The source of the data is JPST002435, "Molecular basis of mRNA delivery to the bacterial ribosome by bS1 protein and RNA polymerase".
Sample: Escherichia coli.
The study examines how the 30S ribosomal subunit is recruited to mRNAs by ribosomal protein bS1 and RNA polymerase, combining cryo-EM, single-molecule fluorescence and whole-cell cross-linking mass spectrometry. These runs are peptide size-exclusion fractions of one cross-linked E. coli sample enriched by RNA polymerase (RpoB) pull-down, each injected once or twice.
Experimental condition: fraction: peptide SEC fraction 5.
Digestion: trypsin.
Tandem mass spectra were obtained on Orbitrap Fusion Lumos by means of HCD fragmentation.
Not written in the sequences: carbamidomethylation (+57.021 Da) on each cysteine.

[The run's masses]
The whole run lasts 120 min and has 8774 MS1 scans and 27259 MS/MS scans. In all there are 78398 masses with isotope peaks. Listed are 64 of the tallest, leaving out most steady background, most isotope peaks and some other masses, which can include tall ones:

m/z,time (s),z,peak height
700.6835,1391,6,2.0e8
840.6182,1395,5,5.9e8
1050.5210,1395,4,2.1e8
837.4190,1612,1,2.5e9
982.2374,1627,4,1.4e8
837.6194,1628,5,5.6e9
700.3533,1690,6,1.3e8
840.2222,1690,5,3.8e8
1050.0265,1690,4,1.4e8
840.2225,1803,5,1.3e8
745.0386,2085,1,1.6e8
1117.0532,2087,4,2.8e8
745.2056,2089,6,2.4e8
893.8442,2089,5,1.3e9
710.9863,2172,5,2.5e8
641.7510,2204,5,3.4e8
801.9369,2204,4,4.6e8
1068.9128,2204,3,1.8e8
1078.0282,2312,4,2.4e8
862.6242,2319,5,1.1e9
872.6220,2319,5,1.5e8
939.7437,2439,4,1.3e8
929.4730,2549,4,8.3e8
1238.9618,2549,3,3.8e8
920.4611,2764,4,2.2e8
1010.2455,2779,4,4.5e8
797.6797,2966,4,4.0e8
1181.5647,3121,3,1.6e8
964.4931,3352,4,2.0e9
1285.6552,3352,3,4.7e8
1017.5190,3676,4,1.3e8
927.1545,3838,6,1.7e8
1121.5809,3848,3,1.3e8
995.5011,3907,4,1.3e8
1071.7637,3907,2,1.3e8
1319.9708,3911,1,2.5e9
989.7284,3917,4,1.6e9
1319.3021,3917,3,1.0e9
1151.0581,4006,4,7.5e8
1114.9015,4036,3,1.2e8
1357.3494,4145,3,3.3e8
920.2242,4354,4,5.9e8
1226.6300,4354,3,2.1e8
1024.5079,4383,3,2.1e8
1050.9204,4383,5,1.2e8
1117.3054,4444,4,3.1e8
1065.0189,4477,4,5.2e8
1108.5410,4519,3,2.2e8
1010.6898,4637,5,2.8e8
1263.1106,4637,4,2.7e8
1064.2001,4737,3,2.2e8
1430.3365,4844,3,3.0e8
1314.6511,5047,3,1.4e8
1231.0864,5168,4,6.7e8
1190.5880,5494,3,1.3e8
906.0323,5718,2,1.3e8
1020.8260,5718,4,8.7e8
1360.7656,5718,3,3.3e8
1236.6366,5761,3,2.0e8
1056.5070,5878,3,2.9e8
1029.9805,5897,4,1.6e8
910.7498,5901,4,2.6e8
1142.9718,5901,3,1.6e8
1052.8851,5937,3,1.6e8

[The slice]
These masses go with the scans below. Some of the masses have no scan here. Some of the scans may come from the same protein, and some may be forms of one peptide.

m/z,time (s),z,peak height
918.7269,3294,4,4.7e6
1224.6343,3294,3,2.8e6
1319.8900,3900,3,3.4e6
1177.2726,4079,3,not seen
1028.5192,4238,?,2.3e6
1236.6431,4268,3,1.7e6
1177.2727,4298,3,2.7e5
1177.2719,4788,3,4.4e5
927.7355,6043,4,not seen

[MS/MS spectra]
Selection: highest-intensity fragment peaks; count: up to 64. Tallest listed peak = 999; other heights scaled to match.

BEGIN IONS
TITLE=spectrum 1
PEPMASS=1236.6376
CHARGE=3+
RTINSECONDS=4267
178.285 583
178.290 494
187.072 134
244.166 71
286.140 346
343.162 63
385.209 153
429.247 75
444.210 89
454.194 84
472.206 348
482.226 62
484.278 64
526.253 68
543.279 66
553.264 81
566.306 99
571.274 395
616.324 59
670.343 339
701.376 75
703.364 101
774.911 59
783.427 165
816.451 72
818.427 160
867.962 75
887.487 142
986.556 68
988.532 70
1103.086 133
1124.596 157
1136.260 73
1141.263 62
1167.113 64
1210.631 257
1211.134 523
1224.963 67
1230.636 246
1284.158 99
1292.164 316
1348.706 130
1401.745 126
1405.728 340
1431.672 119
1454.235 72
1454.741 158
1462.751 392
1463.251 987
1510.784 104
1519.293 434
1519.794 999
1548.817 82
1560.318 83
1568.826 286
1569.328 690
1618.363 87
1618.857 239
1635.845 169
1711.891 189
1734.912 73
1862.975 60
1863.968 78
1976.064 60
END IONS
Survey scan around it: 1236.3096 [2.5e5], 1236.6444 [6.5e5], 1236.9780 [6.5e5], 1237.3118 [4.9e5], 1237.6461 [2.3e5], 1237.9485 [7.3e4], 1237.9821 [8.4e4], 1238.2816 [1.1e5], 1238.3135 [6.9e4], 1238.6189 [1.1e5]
Leading candidate: DAVGEVVLNNLYSQTQLQVSFGINMVALHHGQPK isolated at M+1 (confidence 75%); alternatively DAVGEVVLN[Deamidated]NLYSQTQLQVSFGINMVALHHGQPK (confidence 15%)
Deamidation and a 13C precursor both add about 1 Da.
Fragment matches (top candidate): 244.166 is y2; 429.247 is y4; 566.306 is y5; 703.364 is y6; 816.451 is y7; 887.487 is y8; 986.556 is y9; 616.324 is y11 2+; 1401.745 is y13; 701.376 is y13 2+; 1548.817 is y14; 774.911 is y14 2+; 1635.845 is y15; 818.427 is y15 2+; 1734.912 is y16; 867.962 is y16 2+; 1862.975 is y17; 1976.064 is y18; 988.532 is y18 2+; 1103.086 is y20 2+; 1167.113 is y21 2+; 1210.631 is y22 2+; 1292.164 is y23 2+; 1348.706 is y24 2+; 1405.728 is y25 2+; 1462.751 is y26 2+; 1519.293 is y27 2+; 1568.826 is y28 2+; 1618.363 is y29 2+; 1141.263 is y31 3+; 187.072 is b2; 286.140 is b3; 343.162 is b4; 472.206 is b5; 571.274 is b6; 670.343 is b7; 783.427 is b8; 1124.596 is b11; 1454.235 is y26-NH3 2+; 1510.784 is y27-NH3 2+; 1560.318 is y28-NH3 2+; 454.194 is b5-H2O; 553.264 is b6-H2O; 444.210 is a5; 543.279 is a6; 1230.636 is precursor-NH3 3+; 385.209 is int(VGEV); 1211.134 is y22 2+ 13C; 1454.741 is y26-NH3 2+ 13C; 1463.251 is y26 2+ 13C; 1519.794 is y27 2+ 13C; 1569.328 is y28 2+ 13C; 1618.857 is y29 2+ 13C; 1863.968 is y17 13C

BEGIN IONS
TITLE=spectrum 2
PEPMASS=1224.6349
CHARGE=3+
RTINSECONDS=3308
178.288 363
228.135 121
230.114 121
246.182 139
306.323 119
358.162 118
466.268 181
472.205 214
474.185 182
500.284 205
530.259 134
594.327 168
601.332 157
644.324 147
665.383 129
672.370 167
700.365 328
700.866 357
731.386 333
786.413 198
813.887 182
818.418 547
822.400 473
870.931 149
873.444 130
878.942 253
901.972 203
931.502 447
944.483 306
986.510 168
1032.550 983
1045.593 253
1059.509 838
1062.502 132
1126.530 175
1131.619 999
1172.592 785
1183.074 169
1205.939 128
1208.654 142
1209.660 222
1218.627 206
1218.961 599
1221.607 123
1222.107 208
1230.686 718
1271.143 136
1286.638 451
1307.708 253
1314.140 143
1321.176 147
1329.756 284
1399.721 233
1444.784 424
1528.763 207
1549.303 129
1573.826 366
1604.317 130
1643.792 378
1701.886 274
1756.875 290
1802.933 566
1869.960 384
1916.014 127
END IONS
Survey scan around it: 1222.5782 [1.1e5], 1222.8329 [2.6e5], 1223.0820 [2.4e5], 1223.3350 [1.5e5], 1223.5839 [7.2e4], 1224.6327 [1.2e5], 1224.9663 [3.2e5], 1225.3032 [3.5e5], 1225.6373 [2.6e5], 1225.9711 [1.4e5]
Leading candidate: RTEITANSADINLEDLITQEDVVVTLSHQGYVK (confidence 99%)
Fragment matches: 246.182 is y2; 466.268 is y4; 594.327 is y5; 731.386 is y6; 818.418 is y7; 931.502 is y8; 1032.550 is y9; 1131.619 is y10; 1230.686 is y11; 1329.756 is y12; 665.383 is y12 2+; 1444.784 is y13; 1573.826 is y14; 1701.886 is y15; 1802.933 is y16; 901.972 is y16 2+; 1916.014 is y17; 500.284 is b4; 601.332 is b5; 672.370 is b6; 786.413 is b7; 873.444 is b8; 944.483 is b9; 1059.509 is b10; 530.259 is b10 2+; 1172.592 is b11; 1286.638 is b12; 1399.721 is b13; 700.365 is b13 2+; 1528.763 is b14; 1643.792 is b15; 822.400 is b15 2+; 1756.875 is b16; 878.942 is b16 2+; 1869.960 is b17; 1221.607 is b22 2+; 1271.143 is b23 2+; 813.887 is b15-NH3 2+; 1218.627 is precursor-H2O 3+; 1218.961 is precursor-NH3 3+; 228.135 is int(IN); 230.114 is int(TQ); 358.162 is int(LED); 472.205 is int(NLED); 474.185 is int(TQED); 700.866 is b13 2+ 13C; 1222.107 is b22 2+ 13C

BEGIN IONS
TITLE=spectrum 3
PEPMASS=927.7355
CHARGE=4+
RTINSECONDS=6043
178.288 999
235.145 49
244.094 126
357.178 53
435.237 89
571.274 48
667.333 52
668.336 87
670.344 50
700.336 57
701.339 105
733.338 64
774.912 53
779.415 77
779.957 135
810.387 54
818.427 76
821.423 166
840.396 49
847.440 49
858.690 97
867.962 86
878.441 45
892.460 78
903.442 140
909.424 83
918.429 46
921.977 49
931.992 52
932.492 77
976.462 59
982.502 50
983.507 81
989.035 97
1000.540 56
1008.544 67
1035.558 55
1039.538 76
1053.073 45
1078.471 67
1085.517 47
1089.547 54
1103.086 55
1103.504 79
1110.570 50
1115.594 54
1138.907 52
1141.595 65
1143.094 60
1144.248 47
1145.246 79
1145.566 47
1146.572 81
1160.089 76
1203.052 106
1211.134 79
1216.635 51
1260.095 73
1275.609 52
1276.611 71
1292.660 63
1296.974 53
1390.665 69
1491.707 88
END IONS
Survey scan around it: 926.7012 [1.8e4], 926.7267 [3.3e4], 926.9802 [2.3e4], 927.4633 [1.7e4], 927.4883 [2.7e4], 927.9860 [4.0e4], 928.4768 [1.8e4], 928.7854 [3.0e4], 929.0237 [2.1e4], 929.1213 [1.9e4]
Leading candidate: DAVGEVVLNNLYSQTQLQVSFGINMVALHHGQPK isolated at M+1 (confidence 40%); alternatively ALMMSTNNILSPANGEPIIVPSQDVVLGLYYMTR (confidence 15%); alternatively DAVGEVVLNNLYSQ[Deamidated]TQLQVSFGINMVALHHGQPK (confidence 10%); alternatively DAVGEVVLNNLYSQTQLQ[Deamidated]VSFGINMVALHHGQPK (confidence 5%); alternatively another sequence or form (confidence 30%)
Fragment matches (top candidate): 774.912 is y14 2+; 818.427 is y15 2+; 867.962 is y16 2+; 931.992 is y17 2+; 1103.086 is y20 2+; 571.274 is b6; 670.344 is b7; 932.492 is y17 2+ 13C

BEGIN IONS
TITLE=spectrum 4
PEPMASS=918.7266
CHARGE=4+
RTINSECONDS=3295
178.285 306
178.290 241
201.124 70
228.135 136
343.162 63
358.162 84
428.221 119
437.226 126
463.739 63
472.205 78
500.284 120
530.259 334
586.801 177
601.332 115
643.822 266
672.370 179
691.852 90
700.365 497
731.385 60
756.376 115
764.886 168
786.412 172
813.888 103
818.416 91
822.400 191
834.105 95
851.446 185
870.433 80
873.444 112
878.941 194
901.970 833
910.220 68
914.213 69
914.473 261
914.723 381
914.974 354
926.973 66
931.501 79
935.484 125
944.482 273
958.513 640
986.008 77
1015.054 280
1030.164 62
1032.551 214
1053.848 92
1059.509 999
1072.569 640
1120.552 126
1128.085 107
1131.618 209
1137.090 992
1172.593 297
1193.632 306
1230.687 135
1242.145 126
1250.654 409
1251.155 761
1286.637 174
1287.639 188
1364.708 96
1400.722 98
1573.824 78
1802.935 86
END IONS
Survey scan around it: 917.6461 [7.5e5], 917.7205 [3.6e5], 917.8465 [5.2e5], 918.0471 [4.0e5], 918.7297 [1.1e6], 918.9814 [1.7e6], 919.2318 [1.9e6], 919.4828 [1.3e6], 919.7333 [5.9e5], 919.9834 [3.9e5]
Same neutral mass as scan 2, in a different charge state and at about the same time. The peaks in common include that scan's y7, y8, y9, y10, y11, y14, y16 and y16 2+.
Leading candidate: RTEITANSADINLEDLITQEDVVVTLSHQGYVK (confidence 99%)
Fragment matches: 731.385 is y6; 818.416 is y7; 931.501 is y8; 1032.551 is y9; 1131.618 is y10; 1230.687 is y11; 1573.824 is y14; 851.446 is y15 2+; 1802.935 is y16; 901.970 is y16 2+; 958.513 is y17 2+; 1015.054 is y18 2+; 1072.569 is y19 2+; 1137.090 is y20 2+; 1193.632 is y21 2+; 1250.654 is y22 2+; 834.105 is y22 3+; 1364.708 is y24 2+; 500.284 is b4; 601.332 is b5; 672.370 is b6; 786.412 is b7; 873.444 is b8; 437.226 is b8 2+; 944.482 is b9; 1059.509 is b10; 530.259 is b10 2+; 1172.593 is b11; 586.801 is b11 2+; 1286.637 is b12; 643.822 is b12 2+; 700.365 is b13 2+; 764.886 is b14 2+; 822.400 is b15 2+; 878.941 is b16 2+; 935.484 is b17 2+; 986.008 is b18 2+; 1128.085 is y20-H2O 2+; 1242.145 is y22-NH3 2+; 428.221 is b8-H2O 2+; 463.739 is b9-H2O 2+; 691.852 is b13-NH3 2+; 756.376 is b14-NH3 2+; 813.888 is b15-NH3 2+; 870.433 is b16-NH3 2+; 926.973 is b17-NH3 2+; 914.473 is precursor-NH3 4+; 201.124 is int(VT); 228.135 is int(IN); 343.162 is int(DIN); 358.162 is int(LED); 472.205 is int(NLED); 914.723 is precursor-NH3 4+ 13C; 914.974 is precursor-NH3 4+ 13C2; 1251.155 is y22 2+ 13C; 1287.639 is b12 13C

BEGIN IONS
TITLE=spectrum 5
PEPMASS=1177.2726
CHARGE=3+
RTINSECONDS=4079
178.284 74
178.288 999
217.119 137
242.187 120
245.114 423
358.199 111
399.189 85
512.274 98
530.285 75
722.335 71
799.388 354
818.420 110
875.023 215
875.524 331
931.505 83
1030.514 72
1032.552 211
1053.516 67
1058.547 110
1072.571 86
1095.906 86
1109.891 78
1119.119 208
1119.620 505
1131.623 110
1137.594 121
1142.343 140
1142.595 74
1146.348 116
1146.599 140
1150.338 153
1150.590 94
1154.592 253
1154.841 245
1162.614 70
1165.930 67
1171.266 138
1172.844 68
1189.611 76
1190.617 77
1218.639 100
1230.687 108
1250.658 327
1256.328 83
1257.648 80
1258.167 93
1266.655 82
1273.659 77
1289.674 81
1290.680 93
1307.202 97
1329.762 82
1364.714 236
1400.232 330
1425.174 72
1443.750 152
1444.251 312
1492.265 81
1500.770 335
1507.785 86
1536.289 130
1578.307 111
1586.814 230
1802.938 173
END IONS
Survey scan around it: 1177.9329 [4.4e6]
Relative to scan 4, this peptide measures about 142.08 Da lighter. The peaks in common include that scan's y8, y9, y10, y11, y16, y19 2+, y22 2+ and y24 2+. Moved by the same mass: scan 4's b4 to 358.199 (b3 here), b6 to 530.285 (b5 here), b11 to 1030.514 (b10 here).
Leading candidate: TE[Methyl]ITANSADINLEDLITQEDVVVTLSHQGYVK (confidence 90%)
Fragment matches: 818.420 is y7; 931.505 is y8; 1032.552 is y9; 1131.623 is y10; 1230.687 is y11; 1329.762 is y12; 1802.938 is y16; 1072.571 is y19 2+; 1250.658 is y22 2+; 1307.202 is y23 2+; 1364.714 is y24 2+; 1400.232 is y25 2+; 1443.750 is y26 2+; 1500.770 is y27 2+; 1536.289 is y28 2+; 1586.814 is y29 2+; 1095.906 is y30 3+; 245.114 is b2; 358.199 is b3; 530.285 is b5; 1030.514 is b10; 1257.648 is b12; 1492.265 is y27-NH3 2+; 1578.307 is y29-NH3 2+; 512.274 is b5-H2O; 217.119 is a2; 1171.266 is precursor-H2O 3+; 1444.251 is y26 2+ 13C

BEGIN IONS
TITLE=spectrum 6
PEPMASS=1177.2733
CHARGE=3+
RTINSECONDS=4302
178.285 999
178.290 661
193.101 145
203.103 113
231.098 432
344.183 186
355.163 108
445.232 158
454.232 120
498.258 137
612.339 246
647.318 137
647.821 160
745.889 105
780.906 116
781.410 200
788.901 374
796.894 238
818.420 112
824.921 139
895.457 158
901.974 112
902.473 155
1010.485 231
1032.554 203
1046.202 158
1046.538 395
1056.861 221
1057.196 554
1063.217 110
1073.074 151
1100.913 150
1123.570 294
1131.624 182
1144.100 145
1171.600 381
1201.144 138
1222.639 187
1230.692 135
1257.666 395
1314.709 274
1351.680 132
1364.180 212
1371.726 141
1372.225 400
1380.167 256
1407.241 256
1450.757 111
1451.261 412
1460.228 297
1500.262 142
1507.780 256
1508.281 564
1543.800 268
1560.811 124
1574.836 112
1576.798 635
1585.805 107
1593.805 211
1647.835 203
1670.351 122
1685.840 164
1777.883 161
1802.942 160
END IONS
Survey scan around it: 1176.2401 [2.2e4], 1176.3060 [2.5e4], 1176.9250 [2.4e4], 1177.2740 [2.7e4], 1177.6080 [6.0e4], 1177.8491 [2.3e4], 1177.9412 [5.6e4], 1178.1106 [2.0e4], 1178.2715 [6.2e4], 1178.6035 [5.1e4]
Leading candidate: TEITANSADINLE[Methyl]DLITQEDVVVTLSHQGYVK (confidence 25%); alternatively TEITANSADINLED[Methyl]LITQEDVVVTLSHQGYVK (confidence 10%); alternatively another sequence or form (confidence 65%)
Positional isomers that this scan does not fully resolve.
Fragment matches (top candidate): 818.420 is y7; 1032.554 is y9; 1131.624 is y10; 1230.692 is y11; 1802.942 is y16; 901.974 is y16 2+; 1144.100 is y20 2+; 1257.666 is y22 2+; 1371.726 is y24 2+; 1407.241 is y25 2+; 1450.757 is y26 2+; 1507.780 is y27 2+; 231.098 is b2; 344.183 is b3; 445.232 is b4; 498.258 is b5-H2O; 1460.228 is b27-NH3 2+; 203.103 is a2; 1171.600 is precursor-NH3 3+; 902.473 is y16 2+ 13C; 1372.225 is y24 2+ 13C; 1508.281 is y27 2+ 13C

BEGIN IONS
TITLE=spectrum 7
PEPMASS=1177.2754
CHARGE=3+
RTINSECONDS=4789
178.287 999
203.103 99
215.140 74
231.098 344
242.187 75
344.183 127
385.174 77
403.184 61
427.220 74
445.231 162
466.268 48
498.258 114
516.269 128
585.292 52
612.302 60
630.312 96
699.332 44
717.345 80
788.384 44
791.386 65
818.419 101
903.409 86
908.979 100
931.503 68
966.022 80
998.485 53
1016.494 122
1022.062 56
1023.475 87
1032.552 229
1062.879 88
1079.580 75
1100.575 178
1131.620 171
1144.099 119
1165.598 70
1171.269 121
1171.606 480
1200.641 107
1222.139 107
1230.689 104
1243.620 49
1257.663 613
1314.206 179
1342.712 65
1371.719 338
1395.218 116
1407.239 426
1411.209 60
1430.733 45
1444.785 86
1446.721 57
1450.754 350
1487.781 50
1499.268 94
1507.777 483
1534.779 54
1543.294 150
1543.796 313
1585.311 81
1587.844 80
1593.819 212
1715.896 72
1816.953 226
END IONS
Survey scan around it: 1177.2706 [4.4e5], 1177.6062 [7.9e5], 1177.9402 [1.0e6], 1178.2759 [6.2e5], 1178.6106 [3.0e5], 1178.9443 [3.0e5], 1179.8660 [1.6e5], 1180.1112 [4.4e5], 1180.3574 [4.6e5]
Same precursor as scan 5, but 12 min later. A modification may sit on another residue here, which would move the fragments between the two sites. Recurring here: that scan's y7, y8, y9, y10 and y11.
Leading candidate: TEITANSADINLEDLITQE[Methyl]DVVVTLSHQGYVK (confidence 85%); alternatively another sequence or form (confidence 15%)
Fragment matches: 466.268 is y4; 818.419 is y7; 931.503 is y8; 1032.552 is y9; 1131.620 is y10; 1230.689 is y11; 1444.785 is y13; 1587.844 is y14; 1715.896 is y15; 1816.953 is y16; 908.979 is y16 2+; 1022.062 is y18 2+; 1079.580 is y19 2+; 1144.099 is y20 2+; 1200.641 is y21 2+; 1257.663 is y22 2+; 1314.206 is y23 2+; 1371.719 is y24 2+; 1407.239 is y25 2+; 1450.754 is y26 2+; 1507.777 is y27 2+; 1543.294 is y28 2+; 1593.819 is y29 2+; 1062.879 is y29 3+; 1100.575 is y30 3+; 231.098 is b2; 344.183 is b3; 445.231 is b4; 516.269 is b5; 630.312 is b6; 717.345 is b7; 788.384 is b8; 903.409 is b9; 1016.494 is b10; 1243.620 is b12; 1499.268 is y27-NH3 2+; 1534.779 is y28-NH3 2+; 1585.311 is y29-NH3 2+; 427.220 is b4-H2O; 498.258 is b5-H2O; 612.302 is b6-H2O; 699.332 is b7-H2O; 998.485 is b10-H2O; 203.103 is a2; 1171.269 is precursor-H2O 3+; 1171.606 is precursor-NH3 3+; 215.140 is int(IT); 1543.796 is y28 2+ 13C

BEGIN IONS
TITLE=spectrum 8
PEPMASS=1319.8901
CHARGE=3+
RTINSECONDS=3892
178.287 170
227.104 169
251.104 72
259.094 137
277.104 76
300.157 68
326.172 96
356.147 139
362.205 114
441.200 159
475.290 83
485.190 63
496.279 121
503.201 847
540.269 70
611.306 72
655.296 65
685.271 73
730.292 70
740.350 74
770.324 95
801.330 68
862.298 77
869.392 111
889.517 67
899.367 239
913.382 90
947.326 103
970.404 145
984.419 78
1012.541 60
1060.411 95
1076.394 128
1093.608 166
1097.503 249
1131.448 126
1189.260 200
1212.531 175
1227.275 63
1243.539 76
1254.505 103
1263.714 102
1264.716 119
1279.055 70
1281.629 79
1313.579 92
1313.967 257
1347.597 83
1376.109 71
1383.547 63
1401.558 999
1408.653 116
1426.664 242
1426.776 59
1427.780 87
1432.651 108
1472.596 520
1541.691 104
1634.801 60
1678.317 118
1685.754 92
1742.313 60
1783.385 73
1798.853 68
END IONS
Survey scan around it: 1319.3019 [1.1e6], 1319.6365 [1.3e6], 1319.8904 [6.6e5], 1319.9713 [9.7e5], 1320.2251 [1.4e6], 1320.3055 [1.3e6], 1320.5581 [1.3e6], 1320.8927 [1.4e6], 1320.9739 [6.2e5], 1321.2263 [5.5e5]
Leading candidate: VAEPVDEEDLDTIDGSAAEGDDEIAPEVDVDDEPEEE (confidence 99%)
Fragment matches: 277.104 is y2; 503.201 is y4; 862.298 is y7; 1076.394 is y9; 1401.558 is y12; 1472.596 is y13; 300.157 is b3; 496.279 is b5; 611.306 is b6; 740.350 is b7; 869.392 is b8; 984.419 is b9; 1097.503 is b10; 1212.531 is b11; 1313.579 is b12; 1426.664 is b13; 1541.691 is b14; 1685.754 is b16; 259.094 is y2-H2O; 485.190 is y4-H2O; 1383.547 is y12-H2O; 1408.653 is b13-H2O; 227.104 is int(EP); 326.172 is int(EPV); 356.147 is int(EPE); 441.200 is int(EPVD); 540.269 is int(PEVDV); 655.296 is int(PEVDVD); 685.271 is int(PVDEED)

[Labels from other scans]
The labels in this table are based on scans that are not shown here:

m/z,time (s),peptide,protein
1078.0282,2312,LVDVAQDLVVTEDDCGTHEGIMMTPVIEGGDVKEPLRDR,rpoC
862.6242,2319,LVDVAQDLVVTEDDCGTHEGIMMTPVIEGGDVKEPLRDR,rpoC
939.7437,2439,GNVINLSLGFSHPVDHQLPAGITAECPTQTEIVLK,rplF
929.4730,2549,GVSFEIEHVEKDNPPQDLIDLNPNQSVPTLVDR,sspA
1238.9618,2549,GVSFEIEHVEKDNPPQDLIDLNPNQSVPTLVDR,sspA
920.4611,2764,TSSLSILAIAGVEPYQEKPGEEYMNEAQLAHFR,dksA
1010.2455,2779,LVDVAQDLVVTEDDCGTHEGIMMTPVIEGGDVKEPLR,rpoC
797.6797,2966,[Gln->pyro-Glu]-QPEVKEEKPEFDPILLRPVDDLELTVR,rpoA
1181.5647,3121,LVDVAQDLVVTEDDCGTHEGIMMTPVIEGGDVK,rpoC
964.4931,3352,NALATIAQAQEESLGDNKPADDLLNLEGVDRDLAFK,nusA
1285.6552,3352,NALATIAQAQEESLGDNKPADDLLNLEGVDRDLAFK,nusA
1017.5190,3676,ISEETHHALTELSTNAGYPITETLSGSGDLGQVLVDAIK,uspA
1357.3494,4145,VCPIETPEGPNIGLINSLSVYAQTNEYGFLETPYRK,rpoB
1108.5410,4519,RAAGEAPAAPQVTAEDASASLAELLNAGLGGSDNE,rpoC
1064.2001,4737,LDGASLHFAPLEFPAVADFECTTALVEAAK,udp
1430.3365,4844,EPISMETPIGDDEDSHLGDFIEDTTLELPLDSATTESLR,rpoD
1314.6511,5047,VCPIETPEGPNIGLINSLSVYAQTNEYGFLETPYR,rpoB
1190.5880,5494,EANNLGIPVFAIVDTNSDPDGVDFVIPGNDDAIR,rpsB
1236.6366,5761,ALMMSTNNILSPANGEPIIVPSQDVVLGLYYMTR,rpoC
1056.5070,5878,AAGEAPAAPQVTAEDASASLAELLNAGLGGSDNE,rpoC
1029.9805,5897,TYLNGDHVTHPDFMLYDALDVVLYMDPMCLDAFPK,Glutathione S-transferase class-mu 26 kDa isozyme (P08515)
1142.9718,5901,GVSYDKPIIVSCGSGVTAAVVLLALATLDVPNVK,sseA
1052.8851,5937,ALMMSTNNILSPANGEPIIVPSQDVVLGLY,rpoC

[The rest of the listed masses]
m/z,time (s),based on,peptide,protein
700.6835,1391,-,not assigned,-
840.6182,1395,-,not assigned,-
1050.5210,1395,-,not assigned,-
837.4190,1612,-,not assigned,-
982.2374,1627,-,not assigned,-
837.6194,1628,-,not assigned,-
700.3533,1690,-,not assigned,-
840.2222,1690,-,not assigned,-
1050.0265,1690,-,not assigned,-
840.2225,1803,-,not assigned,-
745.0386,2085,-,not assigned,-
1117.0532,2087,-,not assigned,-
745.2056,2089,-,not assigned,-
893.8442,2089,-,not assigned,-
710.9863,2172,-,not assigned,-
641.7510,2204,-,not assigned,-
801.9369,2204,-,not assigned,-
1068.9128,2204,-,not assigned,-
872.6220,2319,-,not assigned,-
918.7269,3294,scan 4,RTEITANSADINLEDLITQEDVVVTLSHQGYVK,gyrA
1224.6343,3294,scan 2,RTEITANSADINLEDLITQEDVVVTLSHQGYVK,gyrA
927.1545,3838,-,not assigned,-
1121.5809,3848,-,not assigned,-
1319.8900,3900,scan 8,VAEPVDEEDLDTIDGSAAEGDDEIAPEVDVDDEPEEE,gyrA
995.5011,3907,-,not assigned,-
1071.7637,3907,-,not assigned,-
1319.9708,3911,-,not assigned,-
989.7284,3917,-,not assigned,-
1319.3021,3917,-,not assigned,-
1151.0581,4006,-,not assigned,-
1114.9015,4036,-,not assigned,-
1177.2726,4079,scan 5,TE[Methyl]ITANSADINLEDLITQEDVVVTLSHQGYVK,gyrA
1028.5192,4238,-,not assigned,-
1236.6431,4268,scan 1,DAVGEVVLNNLYSQTQLQVSFGINMVALHHGQPK isolated at M+1 (uncertain),gyrA
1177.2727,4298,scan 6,TEITANSADINLE[Methyl]DLITQEDVVVTLSHQGYVK (only a guess),"gyrA, if the peptide is right"
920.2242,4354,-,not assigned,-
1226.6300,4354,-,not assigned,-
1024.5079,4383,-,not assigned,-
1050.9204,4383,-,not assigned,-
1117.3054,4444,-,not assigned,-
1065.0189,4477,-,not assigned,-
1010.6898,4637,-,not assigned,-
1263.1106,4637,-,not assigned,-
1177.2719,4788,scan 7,TEITANSADINLEDLITQE[Methyl]DVVVTLSHQGYVK,gyrA
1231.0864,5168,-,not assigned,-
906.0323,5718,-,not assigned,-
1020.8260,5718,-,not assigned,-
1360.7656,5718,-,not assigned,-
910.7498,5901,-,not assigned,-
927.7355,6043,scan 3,DAVGEVVLNNLYSQTQLQVSFGINMVALHHGQPK isolated at M+1 (only a guess),"gyrA, if the peptide is right"

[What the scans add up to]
- Scans 1, 2, 4, 5, 7 and 8: 4 peptides of DNA gyrase subunit A (gyrA, P0AES4). These scans cover residues 310-343, 518-550 and 839-875 of its 875 residues. Scans 3 and 6 may belong here too.